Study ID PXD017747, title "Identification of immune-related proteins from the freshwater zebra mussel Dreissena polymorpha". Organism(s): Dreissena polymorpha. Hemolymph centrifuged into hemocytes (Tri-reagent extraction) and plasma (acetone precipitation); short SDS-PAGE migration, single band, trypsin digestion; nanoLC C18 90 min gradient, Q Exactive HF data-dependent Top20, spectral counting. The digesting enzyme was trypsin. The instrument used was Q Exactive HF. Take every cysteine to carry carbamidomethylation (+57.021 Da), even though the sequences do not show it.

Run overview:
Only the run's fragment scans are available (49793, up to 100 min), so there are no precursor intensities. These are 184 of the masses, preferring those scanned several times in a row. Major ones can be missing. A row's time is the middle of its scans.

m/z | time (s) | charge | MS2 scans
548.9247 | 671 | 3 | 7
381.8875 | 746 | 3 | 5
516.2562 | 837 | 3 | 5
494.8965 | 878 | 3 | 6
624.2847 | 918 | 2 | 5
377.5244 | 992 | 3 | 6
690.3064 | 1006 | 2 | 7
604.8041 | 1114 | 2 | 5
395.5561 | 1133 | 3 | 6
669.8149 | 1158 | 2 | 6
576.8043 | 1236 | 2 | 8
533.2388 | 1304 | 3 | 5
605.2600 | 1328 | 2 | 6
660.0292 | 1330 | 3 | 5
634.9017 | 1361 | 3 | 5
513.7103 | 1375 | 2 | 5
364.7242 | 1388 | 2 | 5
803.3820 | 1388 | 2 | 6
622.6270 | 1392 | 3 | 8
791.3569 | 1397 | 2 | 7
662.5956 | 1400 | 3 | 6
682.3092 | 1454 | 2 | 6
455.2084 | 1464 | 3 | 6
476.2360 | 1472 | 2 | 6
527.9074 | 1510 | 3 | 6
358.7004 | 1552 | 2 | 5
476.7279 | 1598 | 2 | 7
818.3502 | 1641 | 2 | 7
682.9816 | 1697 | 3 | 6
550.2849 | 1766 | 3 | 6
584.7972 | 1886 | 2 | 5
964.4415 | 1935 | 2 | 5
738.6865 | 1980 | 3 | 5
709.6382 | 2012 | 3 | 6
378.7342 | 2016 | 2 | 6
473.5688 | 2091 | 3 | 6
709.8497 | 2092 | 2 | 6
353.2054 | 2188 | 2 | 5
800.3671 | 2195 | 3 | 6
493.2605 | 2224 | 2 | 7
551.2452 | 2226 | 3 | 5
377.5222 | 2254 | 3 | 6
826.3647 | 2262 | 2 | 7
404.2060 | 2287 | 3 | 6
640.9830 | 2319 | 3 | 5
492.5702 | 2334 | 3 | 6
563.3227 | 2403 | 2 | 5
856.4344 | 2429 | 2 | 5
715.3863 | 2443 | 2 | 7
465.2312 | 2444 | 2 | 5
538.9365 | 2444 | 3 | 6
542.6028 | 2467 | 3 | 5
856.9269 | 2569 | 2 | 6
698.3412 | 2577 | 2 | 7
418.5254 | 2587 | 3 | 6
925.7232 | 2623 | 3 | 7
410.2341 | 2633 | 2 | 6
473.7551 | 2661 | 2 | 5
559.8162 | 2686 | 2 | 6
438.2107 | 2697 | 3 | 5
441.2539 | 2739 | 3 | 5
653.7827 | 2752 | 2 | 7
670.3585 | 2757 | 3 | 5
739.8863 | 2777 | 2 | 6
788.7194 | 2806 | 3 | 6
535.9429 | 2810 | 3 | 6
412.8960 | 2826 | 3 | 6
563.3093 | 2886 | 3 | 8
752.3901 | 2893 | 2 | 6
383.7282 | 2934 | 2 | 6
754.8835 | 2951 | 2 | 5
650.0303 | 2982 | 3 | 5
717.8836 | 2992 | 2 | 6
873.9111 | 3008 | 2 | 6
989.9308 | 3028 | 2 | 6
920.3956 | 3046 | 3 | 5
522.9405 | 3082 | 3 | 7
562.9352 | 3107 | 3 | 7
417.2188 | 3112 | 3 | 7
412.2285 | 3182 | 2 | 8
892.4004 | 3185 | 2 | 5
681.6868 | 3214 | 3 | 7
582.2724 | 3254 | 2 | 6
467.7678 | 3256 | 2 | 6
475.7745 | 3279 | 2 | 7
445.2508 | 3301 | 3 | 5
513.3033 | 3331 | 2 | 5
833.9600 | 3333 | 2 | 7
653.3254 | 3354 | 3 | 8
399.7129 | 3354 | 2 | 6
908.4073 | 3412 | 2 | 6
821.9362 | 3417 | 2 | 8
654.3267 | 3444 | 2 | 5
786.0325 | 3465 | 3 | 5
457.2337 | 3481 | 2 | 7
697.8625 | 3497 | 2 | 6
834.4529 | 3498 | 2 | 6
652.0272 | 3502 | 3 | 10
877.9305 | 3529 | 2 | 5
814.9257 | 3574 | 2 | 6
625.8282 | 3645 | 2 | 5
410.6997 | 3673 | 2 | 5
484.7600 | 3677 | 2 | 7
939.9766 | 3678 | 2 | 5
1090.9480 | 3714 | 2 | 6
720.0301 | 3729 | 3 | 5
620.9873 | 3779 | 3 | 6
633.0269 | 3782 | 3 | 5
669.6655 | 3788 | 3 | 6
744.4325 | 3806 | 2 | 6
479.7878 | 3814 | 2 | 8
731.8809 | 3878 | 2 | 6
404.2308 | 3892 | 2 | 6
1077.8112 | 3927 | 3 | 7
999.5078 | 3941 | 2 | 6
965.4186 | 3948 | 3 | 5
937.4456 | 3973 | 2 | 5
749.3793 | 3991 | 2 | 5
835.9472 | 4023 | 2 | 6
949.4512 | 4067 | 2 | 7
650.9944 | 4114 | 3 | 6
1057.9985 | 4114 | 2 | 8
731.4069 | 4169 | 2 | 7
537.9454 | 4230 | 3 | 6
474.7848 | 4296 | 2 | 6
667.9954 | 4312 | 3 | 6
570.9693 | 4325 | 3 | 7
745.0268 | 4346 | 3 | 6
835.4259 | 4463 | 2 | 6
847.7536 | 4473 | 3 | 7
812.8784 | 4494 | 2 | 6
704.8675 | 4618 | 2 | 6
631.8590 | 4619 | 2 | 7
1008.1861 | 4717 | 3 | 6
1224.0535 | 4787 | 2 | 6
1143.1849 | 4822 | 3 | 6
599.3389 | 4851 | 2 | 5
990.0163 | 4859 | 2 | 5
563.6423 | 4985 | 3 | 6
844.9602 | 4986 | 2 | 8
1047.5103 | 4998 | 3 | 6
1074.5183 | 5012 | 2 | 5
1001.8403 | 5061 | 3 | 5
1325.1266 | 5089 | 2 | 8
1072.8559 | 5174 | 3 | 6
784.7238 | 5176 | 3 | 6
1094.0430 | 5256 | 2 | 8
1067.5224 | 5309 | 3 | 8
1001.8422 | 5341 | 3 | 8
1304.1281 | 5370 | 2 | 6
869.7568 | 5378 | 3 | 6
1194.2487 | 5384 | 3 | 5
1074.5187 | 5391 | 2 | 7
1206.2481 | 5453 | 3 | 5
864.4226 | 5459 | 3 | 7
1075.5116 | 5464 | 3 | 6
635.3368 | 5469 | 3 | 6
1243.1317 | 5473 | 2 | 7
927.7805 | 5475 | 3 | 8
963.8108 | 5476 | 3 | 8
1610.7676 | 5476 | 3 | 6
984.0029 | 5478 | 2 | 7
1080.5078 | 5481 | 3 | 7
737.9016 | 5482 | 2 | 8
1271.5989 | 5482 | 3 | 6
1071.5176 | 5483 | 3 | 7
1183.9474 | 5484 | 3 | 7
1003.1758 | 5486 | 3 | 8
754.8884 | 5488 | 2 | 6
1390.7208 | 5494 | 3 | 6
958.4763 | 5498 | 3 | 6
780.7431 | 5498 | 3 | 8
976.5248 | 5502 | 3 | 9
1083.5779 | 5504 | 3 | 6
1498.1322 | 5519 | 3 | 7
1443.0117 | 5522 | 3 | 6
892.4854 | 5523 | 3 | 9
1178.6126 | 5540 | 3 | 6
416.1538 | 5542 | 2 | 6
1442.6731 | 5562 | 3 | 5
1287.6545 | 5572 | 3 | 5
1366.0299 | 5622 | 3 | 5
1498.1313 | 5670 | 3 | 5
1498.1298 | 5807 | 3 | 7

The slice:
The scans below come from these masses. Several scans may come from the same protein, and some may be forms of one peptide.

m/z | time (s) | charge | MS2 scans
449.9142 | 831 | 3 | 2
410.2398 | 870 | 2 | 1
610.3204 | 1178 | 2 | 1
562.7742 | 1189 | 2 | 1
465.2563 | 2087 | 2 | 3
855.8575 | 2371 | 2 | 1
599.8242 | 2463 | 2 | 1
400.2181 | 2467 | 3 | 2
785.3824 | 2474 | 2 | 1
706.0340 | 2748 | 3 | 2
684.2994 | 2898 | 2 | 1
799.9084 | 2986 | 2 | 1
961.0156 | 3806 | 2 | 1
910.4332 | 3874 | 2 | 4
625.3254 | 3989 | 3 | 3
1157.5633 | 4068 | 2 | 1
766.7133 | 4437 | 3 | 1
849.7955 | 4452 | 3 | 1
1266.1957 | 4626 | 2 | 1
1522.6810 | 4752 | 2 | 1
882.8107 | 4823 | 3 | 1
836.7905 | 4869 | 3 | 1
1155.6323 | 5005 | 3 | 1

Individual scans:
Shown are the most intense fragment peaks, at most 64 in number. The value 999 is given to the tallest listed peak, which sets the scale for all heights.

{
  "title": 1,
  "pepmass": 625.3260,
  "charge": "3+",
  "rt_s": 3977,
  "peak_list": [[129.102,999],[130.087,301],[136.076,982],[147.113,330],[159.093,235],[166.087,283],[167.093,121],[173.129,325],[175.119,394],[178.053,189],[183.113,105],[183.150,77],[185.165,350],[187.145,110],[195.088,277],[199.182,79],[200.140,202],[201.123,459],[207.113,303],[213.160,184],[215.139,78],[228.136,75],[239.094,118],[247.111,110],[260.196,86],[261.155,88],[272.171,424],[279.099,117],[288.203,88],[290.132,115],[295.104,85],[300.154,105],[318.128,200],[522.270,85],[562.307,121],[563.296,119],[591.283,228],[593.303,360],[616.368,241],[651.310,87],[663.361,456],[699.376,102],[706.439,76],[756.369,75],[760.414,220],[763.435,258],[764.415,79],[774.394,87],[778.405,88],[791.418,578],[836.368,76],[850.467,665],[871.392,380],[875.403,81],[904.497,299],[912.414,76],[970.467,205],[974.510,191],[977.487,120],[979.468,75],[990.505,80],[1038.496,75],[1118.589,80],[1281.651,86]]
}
Ion assignments: y1 175.119, y4 562.307, y5 663.361, y6 791.418, y7 904.497, y9 1118.589, y10 1281.651, b2 195.088, b6 593.303, b7 756.369, b8 871.392, b9 970.467, y6-NH3 774.394, a2 167.093, internal GEL 300.154, immonium Y 136.076
Proposed sequence: GHGELVYDVLQTVCKR
How sure: firm, 99%
Alternative assignments: nothing close
Protein: Triokinase/FMN cyclase (DPMN_087495, A0A9D4QWY6)

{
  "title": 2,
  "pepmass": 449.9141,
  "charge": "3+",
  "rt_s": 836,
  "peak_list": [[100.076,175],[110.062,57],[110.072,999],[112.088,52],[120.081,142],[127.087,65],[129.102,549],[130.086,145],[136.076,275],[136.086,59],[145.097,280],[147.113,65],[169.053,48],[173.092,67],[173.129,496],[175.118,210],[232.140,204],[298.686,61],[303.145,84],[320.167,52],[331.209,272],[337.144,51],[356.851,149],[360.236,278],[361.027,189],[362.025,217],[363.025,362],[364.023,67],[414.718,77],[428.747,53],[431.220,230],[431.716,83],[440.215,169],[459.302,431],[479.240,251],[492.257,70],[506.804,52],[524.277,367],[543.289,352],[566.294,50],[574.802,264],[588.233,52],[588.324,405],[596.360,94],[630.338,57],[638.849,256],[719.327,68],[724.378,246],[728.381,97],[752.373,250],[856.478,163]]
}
Ion assignments: y1 147.113, y3 360.236, y4 459.302, y5 596.360, y5(2+) 298.686, y7 856.478, y7(2+) 428.747, y9(2+) 588.324, y10(2+) 638.849, b2 173.092, b4 492.257, b6 752.373, y1-H2O 129.102, y1-NH3 130.086, y10-NH3(2+) 630.338, a2 145.097, a6 724.378, immonium H 110.072, immonium R-NH3 112.088, immonium Y 136.076
Proposed sequence: ATYRPYHVGRK
How sure: firm, 99%
Alternative assignments: nothing close
Protein: Sushi domain-containing protein (DPMN_150157, A0A9D4FFV8)

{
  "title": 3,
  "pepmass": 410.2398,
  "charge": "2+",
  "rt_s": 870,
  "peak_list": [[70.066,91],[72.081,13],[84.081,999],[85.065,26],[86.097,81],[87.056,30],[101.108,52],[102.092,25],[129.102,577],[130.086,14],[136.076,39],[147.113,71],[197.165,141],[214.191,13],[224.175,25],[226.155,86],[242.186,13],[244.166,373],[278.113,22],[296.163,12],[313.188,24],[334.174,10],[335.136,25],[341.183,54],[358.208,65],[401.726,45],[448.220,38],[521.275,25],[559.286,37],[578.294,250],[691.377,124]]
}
Ion assignments: y1 147.113, y2 244.166, y3 358.208, y4 521.275, y5 578.294, y6 691.377, b2 242.186, y1-H2O 129.102, y1-NH3 130.086, y2-H2O 226.155, y3-NH3 341.183, b2-H2O 224.175, b5-NH3 559.286, a1 101.108, a2 214.191, precursor-NH3(2+) 401.726, internal YN 278.113, internal IGY 334.174, internal GYN 335.136, internal IGYN 448.220, immonium P 70.066, immonium K-NH3 84.081, immonium L/I 86.097, immonium N 87.056, immonium Y 136.076
Proposed sequence: KIGYNPK
How sure: firm, 99%
Alternative assignments: nothing close
Protein: Elongation factor 1-alpha (DPMN_070061, A0A9D3Z4Q3)

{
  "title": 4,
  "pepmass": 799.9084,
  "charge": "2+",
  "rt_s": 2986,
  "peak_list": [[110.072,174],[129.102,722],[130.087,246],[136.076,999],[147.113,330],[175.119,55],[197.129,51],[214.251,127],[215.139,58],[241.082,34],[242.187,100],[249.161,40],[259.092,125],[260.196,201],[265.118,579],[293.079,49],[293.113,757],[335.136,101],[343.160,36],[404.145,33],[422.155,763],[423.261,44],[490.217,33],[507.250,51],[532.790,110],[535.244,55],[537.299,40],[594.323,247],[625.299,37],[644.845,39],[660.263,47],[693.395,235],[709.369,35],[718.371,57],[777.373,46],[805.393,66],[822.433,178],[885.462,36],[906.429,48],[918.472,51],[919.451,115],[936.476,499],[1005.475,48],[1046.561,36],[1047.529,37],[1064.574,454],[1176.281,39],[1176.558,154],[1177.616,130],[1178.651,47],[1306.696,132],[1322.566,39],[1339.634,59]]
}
Ion assignments: y1 147.113, y2 260.196, y3 423.261, y4 537.299, y5 594.323, y6 693.395, y7 822.433, y8 936.476, y9 1064.574, y9(2+) 532.790, y11 1306.696, y12(2+) 718.371, b2 293.113, b3 422.155, b4 535.244, b6 777.373, b7 906.429, b8 1005.475, b10 1176.558, b11 1339.634, y1-H2O 129.102, y1-NH3 130.087, y2-H2O 242.187, y8-H2O 918.472, y8-NH3 919.451, y9-H2O 1046.561, y9-NH3 1047.529, y11-H2O(2+) 644.845, y12-H2O(2+) 709.369, b3-H2O 404.145, a2 265.118, internal EE-H2O 241.082, internal EE 259.092, internal GNY 335.136, internal NEV 343.160, immonium Y 136.076
Proposed sequence: YEEIKNEVGNYIK
How sure: firm, 99%
Alternative assignments: nothing close
Protein: Elongation factor 1-alpha (DPMN_070061, A0A9D3Z4Q3)

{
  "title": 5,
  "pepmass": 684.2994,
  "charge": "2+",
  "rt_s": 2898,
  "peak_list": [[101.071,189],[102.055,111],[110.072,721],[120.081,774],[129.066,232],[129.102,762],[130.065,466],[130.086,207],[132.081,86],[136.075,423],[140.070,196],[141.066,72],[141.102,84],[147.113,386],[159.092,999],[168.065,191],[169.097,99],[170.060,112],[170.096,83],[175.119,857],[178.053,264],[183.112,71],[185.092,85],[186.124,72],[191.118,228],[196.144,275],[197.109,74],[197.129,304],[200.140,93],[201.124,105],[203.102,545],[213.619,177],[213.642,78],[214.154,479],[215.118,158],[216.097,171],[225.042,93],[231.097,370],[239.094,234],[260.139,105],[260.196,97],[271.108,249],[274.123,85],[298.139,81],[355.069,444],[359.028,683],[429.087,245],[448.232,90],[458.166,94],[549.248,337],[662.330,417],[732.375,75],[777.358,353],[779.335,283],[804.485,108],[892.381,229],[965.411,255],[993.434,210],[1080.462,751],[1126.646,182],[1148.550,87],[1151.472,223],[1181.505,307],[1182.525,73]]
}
Ion assignments: y1 175.119, y4 549.248, y5 662.330, y6 777.358, y7 892.381, y8 993.434, y9 1080.462, y10 1181.505, a2 260.139, immonium W 159.092
Proposed sequence: WTSTDDICVDR
How sure: firm, 99%
Alternative assignments: nothing close
Protein: Sushi domain-containing protein (DPMN_150157, A0A9D4FFV8)

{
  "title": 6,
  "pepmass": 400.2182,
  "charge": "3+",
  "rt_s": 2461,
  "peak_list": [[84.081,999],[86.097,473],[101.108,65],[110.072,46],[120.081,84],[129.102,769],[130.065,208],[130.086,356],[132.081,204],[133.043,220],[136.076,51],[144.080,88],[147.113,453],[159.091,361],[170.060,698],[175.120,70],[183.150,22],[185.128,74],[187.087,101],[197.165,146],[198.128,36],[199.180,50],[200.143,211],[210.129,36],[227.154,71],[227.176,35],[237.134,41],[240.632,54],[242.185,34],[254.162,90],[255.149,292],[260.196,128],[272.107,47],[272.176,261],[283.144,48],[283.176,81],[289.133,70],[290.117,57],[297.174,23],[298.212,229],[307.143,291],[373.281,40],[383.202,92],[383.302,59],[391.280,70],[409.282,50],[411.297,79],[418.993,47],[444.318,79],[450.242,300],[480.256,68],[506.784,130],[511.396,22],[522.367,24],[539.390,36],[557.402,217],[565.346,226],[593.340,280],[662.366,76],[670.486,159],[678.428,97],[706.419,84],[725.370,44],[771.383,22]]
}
Ion assignments: y1 147.113, y2 307.143, y7(2+) 450.242, y8(2+) 506.784, y1-H2O 129.102, y1-NH3 130.086, y2-H2O 289.133, y2-NH3 290.117, a2 272.176, internal PRE 383.202, internal PREP 480.256, internal PREPI 593.340, immonium K-NH3 84.081, immonium L/I 86.097, immonium K 101.108, immonium C(cam) 133.043, immonium W 159.091
Proposed sequence: WLPREPICK
How sure: firm, 99%
Alternative assignments: nothing close
Protein: Sushi domain-containing protein (DPMN_150157, A0A9D4FFV8)

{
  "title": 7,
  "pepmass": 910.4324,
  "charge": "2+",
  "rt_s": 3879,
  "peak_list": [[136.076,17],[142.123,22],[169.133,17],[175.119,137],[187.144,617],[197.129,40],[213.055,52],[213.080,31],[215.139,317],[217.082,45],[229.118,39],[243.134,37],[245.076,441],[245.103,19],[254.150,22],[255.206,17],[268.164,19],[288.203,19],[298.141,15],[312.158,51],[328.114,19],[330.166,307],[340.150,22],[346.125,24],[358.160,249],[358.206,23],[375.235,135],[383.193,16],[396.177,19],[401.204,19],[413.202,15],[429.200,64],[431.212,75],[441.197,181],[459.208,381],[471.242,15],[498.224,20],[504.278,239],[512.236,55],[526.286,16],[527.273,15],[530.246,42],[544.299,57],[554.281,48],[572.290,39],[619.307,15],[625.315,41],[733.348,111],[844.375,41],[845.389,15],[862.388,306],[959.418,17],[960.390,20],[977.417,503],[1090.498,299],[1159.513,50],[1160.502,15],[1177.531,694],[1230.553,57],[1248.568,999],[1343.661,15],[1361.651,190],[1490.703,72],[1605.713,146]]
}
Ion assignments: y1 175.119, y2 288.203, y3 375.235, y4 504.278, y5 619.307, y6 733.348, y7 862.388, y8 977.417, y9 1090.498, y10 1177.531, y11 1248.568, y12 1361.651, y13 1490.703, y14 1605.713, b2 215.139, b3 330.166, b4 459.208, b5 572.290, y3-NH3 358.206, y7-H2O 844.375, y8-NH3 960.390, y10-H2O 1159.513, y10-NH3 1160.502, y11-H2O 1230.553, b2-H2O 197.129, b3-H2O 312.158, b4-H2O 441.197, b5-H2O 554.281, b6-H2O 625.315, a2 187.144, a4 431.212, a5 544.299, internal ES 217.082, internal ID 229.118, internal EI 243.134, internal DE 245.076, internal IDE-H2O 340.150, internal IDE 358.160, internal EIAS 401.204, internal DEIA 429.200, internal IDEI 471.242
Proposed sequence: TIDEIASIDENDESLR
How sure: firm, 99%
Alternative assignments: nothing close
Protein: Uncharacterized protein (DPMN_025020, A0A9D4LSH6)

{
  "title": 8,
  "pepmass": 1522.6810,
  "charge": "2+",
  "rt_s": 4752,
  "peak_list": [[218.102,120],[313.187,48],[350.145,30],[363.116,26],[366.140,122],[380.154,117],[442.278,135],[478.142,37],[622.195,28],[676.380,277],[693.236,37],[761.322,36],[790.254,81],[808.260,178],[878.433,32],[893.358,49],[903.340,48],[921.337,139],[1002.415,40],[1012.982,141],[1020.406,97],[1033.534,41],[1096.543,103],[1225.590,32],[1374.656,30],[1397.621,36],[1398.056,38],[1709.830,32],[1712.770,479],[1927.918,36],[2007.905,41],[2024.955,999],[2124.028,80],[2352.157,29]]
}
Ion assignments: y4 442.278, y6 676.380, y8 878.433, y10 1096.543, y11 1225.590, y15 1712.770, y17 1927.918, y18 2024.955, y18(2+) 1012.982, y19 2124.028, y21 2352.157, b6 622.195, b7 693.236, b8 808.260, b9 921.337, b10 1020.406, y18-NH3 2007.905, b8-H2O 790.254, b9-H2O 903.340, b10-H2O 1002.415, internal PSK 313.187, internal ACM 363.116, internal DACM 478.142
Proposed sequence: SGDACMADLVPSKPMCVEAFSDYAPLGR
How sure: good, 90%
Alternative assignments: nothing close
Protein: Elongation factor 1-alpha (DPMN_070061, A0A9D3Z4Q3)

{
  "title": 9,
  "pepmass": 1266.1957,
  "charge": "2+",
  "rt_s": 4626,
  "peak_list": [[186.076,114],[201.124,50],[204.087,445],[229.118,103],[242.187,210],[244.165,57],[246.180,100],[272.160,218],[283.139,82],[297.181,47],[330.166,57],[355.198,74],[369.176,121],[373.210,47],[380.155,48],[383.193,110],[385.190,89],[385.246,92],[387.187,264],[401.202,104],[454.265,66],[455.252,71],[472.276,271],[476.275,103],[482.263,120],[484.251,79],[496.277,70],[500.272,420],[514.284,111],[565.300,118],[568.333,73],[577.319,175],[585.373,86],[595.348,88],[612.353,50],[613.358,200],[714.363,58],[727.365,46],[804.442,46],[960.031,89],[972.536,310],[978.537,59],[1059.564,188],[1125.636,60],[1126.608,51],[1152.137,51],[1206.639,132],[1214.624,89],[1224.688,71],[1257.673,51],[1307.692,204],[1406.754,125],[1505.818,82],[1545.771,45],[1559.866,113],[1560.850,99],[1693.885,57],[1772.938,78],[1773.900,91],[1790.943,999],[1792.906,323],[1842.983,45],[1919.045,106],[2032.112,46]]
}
Ion assignments: y2 246.180, y4 476.275, y5 577.319, y7 804.442, y9 972.536, y10 1059.564, y11 1206.639, y12 1307.692, y13 1406.754, y14 1505.818, y16 1693.885, y17 1790.943, y18 1919.045, y18(2+) 960.031, y19 2032.112, y22(2+) 1152.137, b2 229.118, b3 330.166, b4 387.187, b5 500.272, b6 613.358, b11 1125.636, b12 1224.688, b15 1559.866, y17-H2O 1772.938, y17-NH3 1773.900, b4-H2O 369.176, b5-H2O 482.263, b6-H2O 595.348, a2 201.124, a5 472.276, precursor-NH3(2+) 1257.673, internal LK 242.187, internal TGI 272.160, internal PAN 283.139, internal PGMV 385.190, internal TGIL 385.246, internal ETGI 401.202
Proposed sequence: VETGILKPGMVVTFSPANITTEVK
How sure: firm, 99%
Alternative assignments: nothing close
Protein: Elongation factor 1-alpha (DPMN_070061, A0A9D3Z4Q3)

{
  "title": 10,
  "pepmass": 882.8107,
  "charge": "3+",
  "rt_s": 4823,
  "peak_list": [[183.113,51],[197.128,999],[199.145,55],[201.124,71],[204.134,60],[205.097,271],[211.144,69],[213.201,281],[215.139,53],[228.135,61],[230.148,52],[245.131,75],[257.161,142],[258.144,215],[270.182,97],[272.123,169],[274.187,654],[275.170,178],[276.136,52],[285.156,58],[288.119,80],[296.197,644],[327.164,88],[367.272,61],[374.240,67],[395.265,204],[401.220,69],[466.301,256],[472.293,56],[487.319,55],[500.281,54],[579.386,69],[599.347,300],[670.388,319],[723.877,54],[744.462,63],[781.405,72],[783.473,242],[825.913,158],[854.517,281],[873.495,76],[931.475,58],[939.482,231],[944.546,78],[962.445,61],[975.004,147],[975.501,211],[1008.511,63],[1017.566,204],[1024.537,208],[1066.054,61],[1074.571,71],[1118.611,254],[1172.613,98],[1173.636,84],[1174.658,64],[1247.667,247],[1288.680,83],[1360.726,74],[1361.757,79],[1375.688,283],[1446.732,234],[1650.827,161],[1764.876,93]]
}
Ion assignments: y2 275.170, y3 374.240, y4 487.319, y6 744.462, y7 873.495, y8 944.546, y10 1173.636, y11 1288.680, y12 1375.688, y13 1446.732, y13(2+) 723.877, y15 1650.827, y15(2+) 825.913, y16 1764.876, y17(2+) 939.482, y18(2+) 975.004, y19(2+) 1024.537, b2 205.097, b4 401.220, b5 500.281, b6 599.347, y2-H2O 257.161, y2-NH3 258.144, a5 472.293, internal VVA 270.182, internal GFA 276.136, internal ING 285.156, internal VPV 296.197, internal VPVV 395.265, internal PVVVA 466.301, internal PVVVAI 579.386, y18(2+) isotope 975.501
Proposed sequence: FGVPVVVAINGFASDTQAEKELVQK
How sure: firm, 99%
Alternative assignments: nothing close
Protein: C-1-tetrahydrofolate synthase, cytoplasmic (DPMN_089028, A0A9D4KVM2)

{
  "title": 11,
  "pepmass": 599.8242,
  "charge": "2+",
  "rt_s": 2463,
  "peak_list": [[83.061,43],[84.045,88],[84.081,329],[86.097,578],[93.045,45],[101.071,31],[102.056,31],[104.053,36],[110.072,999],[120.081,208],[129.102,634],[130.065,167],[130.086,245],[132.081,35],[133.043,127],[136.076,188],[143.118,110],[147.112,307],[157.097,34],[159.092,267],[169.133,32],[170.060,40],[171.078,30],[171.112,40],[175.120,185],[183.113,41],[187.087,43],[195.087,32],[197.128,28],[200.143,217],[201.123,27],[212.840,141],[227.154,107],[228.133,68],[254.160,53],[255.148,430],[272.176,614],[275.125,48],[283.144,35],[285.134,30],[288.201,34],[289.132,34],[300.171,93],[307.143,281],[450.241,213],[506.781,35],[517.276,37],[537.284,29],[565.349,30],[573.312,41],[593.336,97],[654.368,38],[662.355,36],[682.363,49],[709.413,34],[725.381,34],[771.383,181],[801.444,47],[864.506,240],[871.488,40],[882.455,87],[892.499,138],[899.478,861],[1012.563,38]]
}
The same neutral mass as scan 6, in a different charge state and at about the same time. The peaks in common include that scan's y1, y2, y7(2+) and y8(2+).
Ion assignments: y1 147.112, y2 307.143, y4 517.276, y7 899.478, y7(2+) 450.241, y8 1012.563, y8(2+) 506.781, b2 300.171, b5 682.363, b7 892.499, y1-H2O 129.102, y1-NH3 130.086, y2-H2O 289.132, y7-NH3 882.455, a2 272.176, a5 654.368, a7 864.506, internal PR 254.160, internal PREPI 593.336, immonium E-H2O 84.045, immonium K-NH3 84.081, immonium L/I 86.097, immonium E 102.056, immonium C(cam) 133.043, immonium W 159.092
Proposed sequence: WLPREPICK
How sure: firm, 99%
Alternative assignments: nothing close
Protein: Sushi domain-containing protein (DPMN_150157, A0A9D4FFV8)

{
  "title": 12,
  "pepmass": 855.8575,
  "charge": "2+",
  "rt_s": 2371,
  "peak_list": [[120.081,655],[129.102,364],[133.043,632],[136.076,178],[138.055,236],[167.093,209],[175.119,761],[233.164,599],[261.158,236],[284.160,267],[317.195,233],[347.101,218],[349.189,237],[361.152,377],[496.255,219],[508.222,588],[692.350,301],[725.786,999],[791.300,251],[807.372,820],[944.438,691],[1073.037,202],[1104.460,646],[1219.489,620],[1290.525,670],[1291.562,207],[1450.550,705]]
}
Ion assignments: y1 175.119, y3 317.195, y6 692.350, y7 807.372, y8 944.438, y9 1104.460, y10 1219.489, y11 1290.525, y12 1450.550, y12(2+) 725.786, b2 261.158, a2 233.164, internal CAD 347.101, immonium F 120.081, immonium C(cam) 133.043
Proposed sequence: IFCADCHDNNFAAR
How sure: firm, 99%
Alternative assignments: nothing close
Protein: Uncharacterized protein (DPMN_053199, A0A9D4HQ08)

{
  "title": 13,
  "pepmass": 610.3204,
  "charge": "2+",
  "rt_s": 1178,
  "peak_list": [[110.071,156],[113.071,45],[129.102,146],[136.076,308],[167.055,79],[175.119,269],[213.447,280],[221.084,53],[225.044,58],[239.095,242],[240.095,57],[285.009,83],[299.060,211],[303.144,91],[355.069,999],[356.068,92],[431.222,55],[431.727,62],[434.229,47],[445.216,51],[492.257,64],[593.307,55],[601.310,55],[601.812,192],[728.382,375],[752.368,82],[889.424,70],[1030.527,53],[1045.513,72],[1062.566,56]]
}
Compared with scan 2, this peptide measures about 128.09 Da lighter. Recurring here: that scan's b4 and b6. Shifted by that mass: that scan's y7 to 728.382 (y6 here).
Ion assignments: y1 175.119, y6 728.382, b4 492.257, b6 752.368, b7 889.424, b7(2+) 445.216, b9 1045.513, y7-NH3(2+) 434.229, y8-NH3 1030.527, precursor-H2O(2+) 601.310, precursor-NH3(2+) 601.812, immonium H 110.071, immonium Y 136.076
Proposed sequence: ATYRPYHVGR
How sure: good, 90%
Alternative assignments: nothing close
Protein: Sushi domain-containing protein (DPMN_150157, A0A9D4FFV8)

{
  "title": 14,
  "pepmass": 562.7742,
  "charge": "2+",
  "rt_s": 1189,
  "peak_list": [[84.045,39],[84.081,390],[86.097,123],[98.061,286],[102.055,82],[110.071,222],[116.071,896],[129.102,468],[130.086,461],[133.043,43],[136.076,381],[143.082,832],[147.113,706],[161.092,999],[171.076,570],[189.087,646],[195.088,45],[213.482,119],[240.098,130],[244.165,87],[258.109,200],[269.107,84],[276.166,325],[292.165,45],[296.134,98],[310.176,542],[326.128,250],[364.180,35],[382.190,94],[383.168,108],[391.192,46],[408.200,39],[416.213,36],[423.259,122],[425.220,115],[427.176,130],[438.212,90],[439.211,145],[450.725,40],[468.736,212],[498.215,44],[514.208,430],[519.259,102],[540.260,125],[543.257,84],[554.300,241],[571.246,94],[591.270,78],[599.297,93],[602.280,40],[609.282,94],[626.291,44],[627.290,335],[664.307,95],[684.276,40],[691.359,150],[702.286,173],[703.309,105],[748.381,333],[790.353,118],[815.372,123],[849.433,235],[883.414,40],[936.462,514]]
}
Ion assignments: y1 147.113, y2 310.176, y3 423.259, y4 554.300, y5 691.359, y6 748.381, y7 849.433, y7(2+) 425.220, y8 936.462, y8(2+) 468.736, y9(2+) 519.259, b2 189.087, b6 571.246, b7 702.286, b8 815.372, y1-H2O 129.102, y1-NH3 130.086, y2-H2O 292.165, y7-H2O(2+) 416.213, b2-H2O 171.076, b3-H2O 258.109, b7-H2O 684.276, a2 161.092, internal GH 195.088, internal HM 269.107, internal TGH 296.134, internal GHM 326.128, internal HMI 382.190, internal STGH 383.168, internal TGHM 427.176, internal GHMI 439.211, immonium K-NH3 84.081, immonium L/I 86.097, immonium H 110.071, immonium Y 136.076
Proposed sequence: STSTGHMIYK
How sure: firm, 99%
Alternative assignments: nothing close
Protein: Elongation factor 1-alpha (DPMN_070061, A0A9D3Z4Q3)

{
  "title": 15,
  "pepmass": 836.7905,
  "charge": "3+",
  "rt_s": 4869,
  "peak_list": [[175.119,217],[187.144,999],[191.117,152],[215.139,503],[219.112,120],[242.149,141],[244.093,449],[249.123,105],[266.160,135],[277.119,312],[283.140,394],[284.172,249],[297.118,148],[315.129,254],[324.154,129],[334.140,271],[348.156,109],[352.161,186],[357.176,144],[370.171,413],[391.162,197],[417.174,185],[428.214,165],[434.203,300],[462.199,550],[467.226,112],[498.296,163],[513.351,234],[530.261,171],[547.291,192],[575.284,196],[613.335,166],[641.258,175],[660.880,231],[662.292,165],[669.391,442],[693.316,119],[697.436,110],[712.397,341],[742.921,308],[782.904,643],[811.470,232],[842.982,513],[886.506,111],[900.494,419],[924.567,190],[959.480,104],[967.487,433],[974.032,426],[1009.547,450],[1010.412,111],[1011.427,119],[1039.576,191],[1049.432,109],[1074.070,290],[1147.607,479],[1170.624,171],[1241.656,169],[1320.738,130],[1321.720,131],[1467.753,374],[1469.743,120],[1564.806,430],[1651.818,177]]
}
Ion assignments: y1 175.119, y4 513.351, y7 886.506, y11(2+) 669.391, y12(2+) 742.921, y14(2+) 842.982, y15(2+) 900.494, y16(2+) 974.032, y17(2+) 1009.547, y18(2+) 1074.070, y19(2+) 1147.607, b2 215.139, y11-NH3 1320.738, y11-NH3(2+) 660.880, a2 187.144, internal AFD 334.140, internal FEA 348.156
Proposed sequence: TLFEAFDSIFPPTRPFEKPLR
How sure: good, 90%
Alternative assignments: nothing close
Protein: Elongation factor 1-alpha (DPMN_070061, A0A9D3Z4Q3)

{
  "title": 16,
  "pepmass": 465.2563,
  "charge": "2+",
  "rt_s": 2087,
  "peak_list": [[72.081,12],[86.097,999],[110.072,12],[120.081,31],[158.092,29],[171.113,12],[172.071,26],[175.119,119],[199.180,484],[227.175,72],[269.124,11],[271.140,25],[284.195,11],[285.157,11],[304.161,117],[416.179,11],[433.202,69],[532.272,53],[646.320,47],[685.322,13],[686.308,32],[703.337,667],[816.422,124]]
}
Ion assignments: y1 175.119, y2 304.161, y3 433.202, y4 532.272, y5 646.320, y6 703.337, y7 816.422, b2 227.175, b3 284.195, y1-NH3 158.092, y3-NH3 416.179, y6-H2O 685.322, y6-NH3 686.308, a2 199.180, internal LG 171.113, internal GN 172.071, internal GNV 271.140, internal LGN 285.157, immonium V 72.081, immonium L/I 86.097
Proposed sequence: LLGNVEER
How sure: firm, 99%
Alternative assignments: nothing close
Protein: Uncharacterized protein (DPMN_025020, A0A9D4LSH6)

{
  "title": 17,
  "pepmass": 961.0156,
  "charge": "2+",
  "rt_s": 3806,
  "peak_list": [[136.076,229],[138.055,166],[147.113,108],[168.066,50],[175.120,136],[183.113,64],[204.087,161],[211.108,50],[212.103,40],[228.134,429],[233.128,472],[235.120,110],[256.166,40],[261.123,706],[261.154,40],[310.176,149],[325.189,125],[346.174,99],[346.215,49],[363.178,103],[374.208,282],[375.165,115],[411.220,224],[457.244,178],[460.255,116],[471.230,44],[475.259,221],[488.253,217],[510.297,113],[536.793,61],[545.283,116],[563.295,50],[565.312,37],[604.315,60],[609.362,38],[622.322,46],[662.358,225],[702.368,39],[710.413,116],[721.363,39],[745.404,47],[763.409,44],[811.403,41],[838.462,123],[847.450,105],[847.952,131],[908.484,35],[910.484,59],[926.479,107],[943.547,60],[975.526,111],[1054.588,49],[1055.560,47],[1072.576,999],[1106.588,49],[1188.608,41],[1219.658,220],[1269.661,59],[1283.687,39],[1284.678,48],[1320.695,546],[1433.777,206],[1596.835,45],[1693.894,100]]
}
Ion assignments: y1 147.113, y2 310.176, y3 411.220, y4 510.297, y5 609.362, y6 710.413, y7 838.462, y8 975.526, y9 1072.576, y9(2+) 536.793, y10 1219.658, y11 1320.695, y12 1433.777, y13 1596.835, y14 1693.894, y14(2+) 847.450, b2 228.134, b3 325.189, b4 488.253, y9-NH3 1055.560, b2-NH3 211.108, b4-NH3 471.230, a4 460.255, internal NP 212.103, internal PY-CO 233.128, internal PH 235.120, internal PY 261.123, internal TFP 346.174, internal PHQ 363.178, internal PYI 374.208, internal NPY 375.165, internal PYIT 475.259, internal PHQTV 563.295, internal PYITF 622.322, internal PHQTVV 662.358, immonium Y 136.076, y14(2+) isotope 847.952
Proposed sequence: INPYITFPHQTVVTYK
How sure: firm, 99%
Alternative assignments: nothing close
Protein: Sushi domain-containing protein (DPMN_150157, A0A9D4FFV8)

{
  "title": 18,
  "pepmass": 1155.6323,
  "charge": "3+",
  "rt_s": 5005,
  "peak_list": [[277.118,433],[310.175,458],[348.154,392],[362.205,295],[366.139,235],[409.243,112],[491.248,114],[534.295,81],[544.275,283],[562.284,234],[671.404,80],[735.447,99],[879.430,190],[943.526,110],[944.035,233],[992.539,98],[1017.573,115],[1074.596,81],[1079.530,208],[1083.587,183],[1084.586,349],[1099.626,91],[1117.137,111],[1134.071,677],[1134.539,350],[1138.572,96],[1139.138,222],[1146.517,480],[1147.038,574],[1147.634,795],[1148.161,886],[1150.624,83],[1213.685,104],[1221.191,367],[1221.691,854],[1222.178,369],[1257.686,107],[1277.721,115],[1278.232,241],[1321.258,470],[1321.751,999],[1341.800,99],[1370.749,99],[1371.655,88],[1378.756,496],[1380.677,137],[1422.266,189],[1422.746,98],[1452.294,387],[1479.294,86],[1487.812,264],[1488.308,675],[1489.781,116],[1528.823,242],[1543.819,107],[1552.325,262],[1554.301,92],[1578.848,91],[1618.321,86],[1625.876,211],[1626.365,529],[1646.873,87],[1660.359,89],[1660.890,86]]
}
Compared with scan 15, the neutral mass is about 956.53 Da heavier. Moved by the same mass, divided by the ion's charge: scan 15's y11(2+) to 1147.634 (y19(2+) here), y12(2+) to 1221.191 (y20(2+) here), y14(2+) to 1321.258 (y22(2+) here), y15(2+) to 1378.756 (y23(2+) here), y16(2+) to 1452.294 (y24(2+) here).
Ion assignments: y2 310.175, y3 409.243, y11 1341.800, y11(2+) 671.404, y12(2+) 735.447, y19(2+) 1147.634, y20(2+) 1221.191, y21(2+) 1277.721, y22(2+) 1321.258, y23(2+) 1378.756, y24(2+) 1452.294, y25(2+) 1487.812, y26(2+) 1552.325, y27(2+) 1625.876, b3 362.205, b4 491.248, b5 562.284, b26(2+) 1528.823, y19-NH3(2+) 1139.138, y25-NH3(2+) 1479.294, y26-NH3(2+) 1543.819, b5-H2O 544.275, a5 534.295, internal FEA 348.154, y20(2+) isotope 1221.691, y21(2+) isotope 1278.232, y22(2+) isotope 1321.751, y25(2+) isotope 1488.308, y27(2+) isotope 1626.365
Proposed sequence: TLFEAFDSIFPPTRPFEKPLRLPLQDVYK
How sure: good, 90%
Alternative assignments: nothing close
Protein: Elongation factor 1-alpha (DPMN_070061, A0A9D3Z4Q3)

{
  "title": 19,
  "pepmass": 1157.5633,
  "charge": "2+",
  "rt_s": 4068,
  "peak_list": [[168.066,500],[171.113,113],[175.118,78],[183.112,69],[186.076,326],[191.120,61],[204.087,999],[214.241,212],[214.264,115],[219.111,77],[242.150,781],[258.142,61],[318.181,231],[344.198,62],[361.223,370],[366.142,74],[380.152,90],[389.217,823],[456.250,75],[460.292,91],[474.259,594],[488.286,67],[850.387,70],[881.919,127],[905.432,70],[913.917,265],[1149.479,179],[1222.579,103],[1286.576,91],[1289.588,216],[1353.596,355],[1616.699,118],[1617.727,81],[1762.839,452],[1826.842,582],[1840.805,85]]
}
Ion assignments: y4 474.259, y11 1286.576, y14 1616.699, y16 1826.842, y16(2+) 913.917, b2 171.113, b3 242.150, b4 389.217, b5 488.286, y2-H2O 258.142, y4-H2O 456.250, y11-CH4SO 1222.579, y16-CH4SO 1762.839, y16-CH4SO(2+) 881.919, a4 361.223, a5 460.292, internal AF-CO 191.120, internal AF 219.111, internal VAF 318.181, internal FVP 344.198
Proposed sequence: AVAFVPISGWHGDNM[Oxidation]IEPTEK
How sure: good, 90%
Alternative assignments: nothing close
Protein: Elongation factor 1-alpha (DPMN_070061, A0A9D3Z4Q3)

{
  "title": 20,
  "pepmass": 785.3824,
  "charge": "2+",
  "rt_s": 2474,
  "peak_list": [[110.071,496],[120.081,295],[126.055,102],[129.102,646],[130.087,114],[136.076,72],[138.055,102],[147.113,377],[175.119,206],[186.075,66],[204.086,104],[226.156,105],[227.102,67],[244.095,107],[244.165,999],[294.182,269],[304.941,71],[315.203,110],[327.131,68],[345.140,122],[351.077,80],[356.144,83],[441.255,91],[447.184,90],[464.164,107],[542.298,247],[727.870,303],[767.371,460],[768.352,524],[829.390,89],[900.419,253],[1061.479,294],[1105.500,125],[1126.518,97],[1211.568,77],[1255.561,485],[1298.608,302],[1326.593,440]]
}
Ion assignments: y1 147.113, y2 244.165, y3 315.203, y13(2+) 727.870, b7 829.390, b8 900.419, b10 1126.518, b11 1255.561, b12 1326.593, y1-H2O 129.102, y1-NH3 130.087, y2-H2O 226.156, a12 1298.608, internal PEE 356.144
Proposed sequence: DMRPLSEAPEEAPK
How sure: firm, 99%
Alternative assignments: nothing close
Protein: Uncharacterized protein (DPMN_111328, A0A9D4KE85)

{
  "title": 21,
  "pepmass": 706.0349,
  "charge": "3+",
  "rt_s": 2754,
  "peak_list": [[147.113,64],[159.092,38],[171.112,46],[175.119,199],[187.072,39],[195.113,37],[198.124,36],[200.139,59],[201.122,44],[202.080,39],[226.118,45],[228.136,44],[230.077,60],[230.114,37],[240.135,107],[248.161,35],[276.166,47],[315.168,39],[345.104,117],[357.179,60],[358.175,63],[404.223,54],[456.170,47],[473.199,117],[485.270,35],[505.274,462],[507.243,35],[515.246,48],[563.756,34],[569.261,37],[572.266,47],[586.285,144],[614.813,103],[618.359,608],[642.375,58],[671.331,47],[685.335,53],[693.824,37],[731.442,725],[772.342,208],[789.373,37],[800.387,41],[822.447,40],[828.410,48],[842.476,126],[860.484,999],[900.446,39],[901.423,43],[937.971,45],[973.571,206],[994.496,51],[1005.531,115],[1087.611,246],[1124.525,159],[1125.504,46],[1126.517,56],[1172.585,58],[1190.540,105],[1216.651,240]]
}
Ion assignments: y1 175.119, y2 276.166, y3 404.223, y4 505.274, y5 618.359, y6 731.442, y7 860.484, y8 973.571, y9 1087.611, y10 1216.651, y14(2+) 822.447, y17(2+) 994.496, b3 358.175, b4 473.199, b5 586.285, b7 772.342, b8 900.446, b9(2+) 515.246, b10(2+) 572.266, y7-H2O 842.476, b2-NH3 226.118, b4-NH3 456.170, b5-NH3 569.261, b10-H2O 1125.504, b10-NH3 1126.517, b10-NH3(2+) 563.756, internal IG 171.112, internal GE 187.072, internal NI-CO 200.139, internal ND-CO 202.080, internal NI 228.136, internal ND 230.077, internal TQ 230.114, internal GEK 315.168, internal NDD 345.104, internal ENI 357.179, internal KENI 485.270
Proposed sequence: KNDDIGEKENIEIITQTR
How sure: firm, 99%
Alternative assignments: nothing close
Protein: Sushi domain-containing protein (DPMN_150157, A0A9D4FFV8)

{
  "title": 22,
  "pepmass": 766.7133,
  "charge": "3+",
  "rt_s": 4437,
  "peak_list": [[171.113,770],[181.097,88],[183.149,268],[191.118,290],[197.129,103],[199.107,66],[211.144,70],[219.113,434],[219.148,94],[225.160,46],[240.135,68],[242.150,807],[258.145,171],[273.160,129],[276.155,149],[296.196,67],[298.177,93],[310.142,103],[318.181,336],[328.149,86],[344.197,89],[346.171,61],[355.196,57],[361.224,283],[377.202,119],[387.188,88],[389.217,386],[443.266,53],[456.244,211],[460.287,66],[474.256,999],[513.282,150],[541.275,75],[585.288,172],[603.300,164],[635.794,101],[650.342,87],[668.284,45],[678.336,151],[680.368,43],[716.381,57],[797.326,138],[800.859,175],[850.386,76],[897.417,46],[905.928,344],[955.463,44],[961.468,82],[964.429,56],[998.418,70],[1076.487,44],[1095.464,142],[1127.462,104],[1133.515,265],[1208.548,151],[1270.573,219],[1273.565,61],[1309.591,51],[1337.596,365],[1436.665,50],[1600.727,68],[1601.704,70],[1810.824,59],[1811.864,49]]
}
Relative to scan 19, the neutral mass is about 15.99 Da lighter. Recurring here: scan 19's b2, b3, b4 and y4. Shifted by that mass, divided by the ion's charge: scan 19's y11 to 1270.573, y14 to 1600.727, y16 to 1810.824, y16(2+) to 905.928.
Ion assignments: y2 276.155, y3 377.202, y4 474.256, y5 603.300, y6 716.381, y8 961.468, y9 1076.487, y10 1133.515, y11 1270.573, y11(2+) 635.794, y14 1600.727, y14(2+) 800.859, y16 1810.824, y16(2+) 905.928, y17(2+) 955.463, b2 171.113, b3 242.150, b4 389.217, y2-H2O 258.145, y4-H2O 456.244, y5-H2O 585.288, y16-NH3(2+) 897.417, a4 361.224, internal PT-H2O 181.097, internal PI-CO 183.149, internal AF-CO 191.118, internal VP 197.129, internal PT 199.107, internal PI 211.144, internal AF 219.113, internal PIS 298.177, internal EPT-H2O 310.142, internal VAF 318.181, internal EPT 328.149, internal FVP 344.197, internal PISG 355.196, internal PISGW 541.275, internal PISGWH 678.336
Proposed sequence: AVAFVPISGWHGDNMIEPTEK
How sure: firm, 99%
Alternative assignments: nothing close
Protein: Elongation factor 1-alpha (DPMN_070061, A0A9D3Z4Q3)

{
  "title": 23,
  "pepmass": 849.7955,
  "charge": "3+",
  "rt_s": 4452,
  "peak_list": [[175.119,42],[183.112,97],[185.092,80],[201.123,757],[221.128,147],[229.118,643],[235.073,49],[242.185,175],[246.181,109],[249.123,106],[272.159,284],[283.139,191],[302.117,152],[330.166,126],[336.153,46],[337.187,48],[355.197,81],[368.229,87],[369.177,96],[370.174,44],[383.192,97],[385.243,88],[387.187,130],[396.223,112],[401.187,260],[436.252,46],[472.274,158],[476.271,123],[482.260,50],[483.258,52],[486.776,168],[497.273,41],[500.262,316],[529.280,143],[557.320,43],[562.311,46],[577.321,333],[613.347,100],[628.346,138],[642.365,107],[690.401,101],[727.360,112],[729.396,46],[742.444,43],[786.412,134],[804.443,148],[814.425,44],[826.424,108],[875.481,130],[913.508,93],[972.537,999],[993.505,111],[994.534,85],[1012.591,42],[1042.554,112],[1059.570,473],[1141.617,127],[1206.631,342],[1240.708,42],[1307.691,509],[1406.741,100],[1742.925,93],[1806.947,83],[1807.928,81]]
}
Against scan 9, the neutral mass is about 15.99 Da heavier. The peaks in common include that scan's y4, y5, y7, y9, y10, y11, y12 and y13. Moved by the same mass: that scan's b11 to 1141.617, y17 to 1806.947.
Ion assignments: y2 246.181, y4 476.271, y5 577.321, y6 690.401, y7 804.443, y8 875.481, y9 972.537, y9(2+) 486.776, y10 1059.570, y11 1206.631, y12 1307.691, y13 1406.741, y17 1806.947, b2 229.118, b3 330.166, b4 387.187, b5 500.262, b6 613.347, b10 1042.554, b11 1141.617, b12 1240.708, y6-NH3(2+) 337.187, y17-CH4SO 1742.925, b4-H2O 369.177, b5-H2O 482.260, b11-H2O(2+) 562.311, a2 201.123, a5 472.274, internal SP 185.092, internal TF-CO 221.128, internal LK 242.185, internal TF 249.123, internal TGI 272.159, internal PAN 283.139, internal PGM[Oxidation] 302.117, internal TFS 336.153, internal SPAN 370.174, internal TGIL 385.243, internal PANI 396.223, internal PGM[Oxidation]V 401.187, internal PANIT 497.273
Proposed sequence: VETGILKPGM[Oxidation]VVTFSPANITTEVK
How sure: firm, 99%
Alternative assignments: nothing close
Protein: Elongation factor 1-alpha (DPMN_070061, A0A9D3Z4Q3)

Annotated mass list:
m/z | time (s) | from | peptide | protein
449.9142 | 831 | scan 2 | ATYRPYHVGRK | Sushi domain-containing protein (A0A9D4FFV8)
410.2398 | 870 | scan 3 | KIGYNPK | Elongation factor 1-alpha (A0A9D3Z4Q3)
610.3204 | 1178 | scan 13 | ATYRPYHVGR | Sushi domain-containing protein (A0A9D4FFV8)
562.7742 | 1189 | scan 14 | STSTGHMIYK | Elongation factor 1-alpha (A0A9D3Z4Q3)
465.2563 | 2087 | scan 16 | LLGNVEER | Uncharacterized protein (A0A9D4LSH6)
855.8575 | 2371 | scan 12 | IFCADCHDNNFAAR | Uncharacterized protein (A0A9D4HQ08)
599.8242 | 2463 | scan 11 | WLPREPICK | Sushi domain-containing protein (A0A9D4FFV8)
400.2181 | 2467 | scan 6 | WLPREPICK | Sushi domain-containing protein (A0A9D4FFV8)
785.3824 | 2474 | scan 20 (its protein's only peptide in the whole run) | DMRPLSEAPEEAPK | Uncharacterized protein (A0A9D4KE85) (rests on one peptide)
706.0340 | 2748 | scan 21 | KNDDIGEKENIEIITQTR | Sushi domain-containing protein (A0A9D4FFV8)
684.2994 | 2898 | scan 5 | WTSTDDICVDR | Sushi domain-containing protein (A0A9D4FFV8)
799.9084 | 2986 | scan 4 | YEEIKNEVGNYIK | Elongation factor 1-alpha (A0A9D3Z4Q3)
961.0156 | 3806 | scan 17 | INPYITFPHQTVVTYK | Sushi domain-containing protein (A0A9D4FFV8)
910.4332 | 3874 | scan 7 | TIDEIASIDENDESLR | Uncharacterized protein (A0A9D4LSH6)
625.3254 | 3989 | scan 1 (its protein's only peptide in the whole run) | GHGELVYDVLQTVCKR | Triokinase/FMN cyclase (A0A9D4QWY6) (rests on one peptide)
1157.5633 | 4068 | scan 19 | AVAFVPISGWHGDNM[Oxidation]IEPTEK | Elongation factor 1-alpha (A0A9D3Z4Q3)
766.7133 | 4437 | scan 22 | AVAFVPISGWHGDNMIEPTEK | Elongation factor 1-alpha (A0A9D3Z4Q3)
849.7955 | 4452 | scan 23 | VETGILKPGM[Oxidation]VVTFSPANITTEVK | Elongation factor 1-alpha (A0A9D3Z4Q3)
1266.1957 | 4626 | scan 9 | VETGILKPGMVVTFSPANITTEVK | Elongation factor 1-alpha (A0A9D3Z4Q3)
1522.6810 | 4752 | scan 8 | SGDACMADLVPSKPMCVEAFSDYAPLGR | Elongation factor 1-alpha (A0A9D3Z4Q3)
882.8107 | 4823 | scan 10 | FGVPVVVAINGFASDTQAEKELVQK | C-1-tetrahydrofolate synthase, cytoplasmic (A0A9D4KVM2)
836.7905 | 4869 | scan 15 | TLFEAFDSIFPPTRPFEKPLR | Elongation factor 1-alpha (A0A9D3Z4Q3)
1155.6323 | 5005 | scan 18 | TLFEAFDSIFPPTRPFEKPLRLPLQDVYK | Elongation factor 1-alpha (A0A9D3Z4Q3)

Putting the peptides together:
- Scans 2, 5, 6, 11, 13, 17 and 21: 6 peptides of Sushi domain-containing protein (DPMN_150157, A0A9D4FFV8). These scans cover residues 31-41, 110-125, 310-338 and 418-426 of its 500 residues.
- Scans 3, 4, 8, 9, 14, 15, 18, 19, 22 and 23: 8 peptides of Elongation factor 1-alpha (DPMN_070061, A0A9D3Z4Q3). These scans cover residues 21-30, 167-207, 227-255, 267-290 and 396-423 of its 459 residues.
- Scans 7 and 16: 2 peptides of Uncharacterized protein (DPMN_025020, A0A9D4LSH6). These scans cover residues 26-41 and 47-54 of its 60 residues.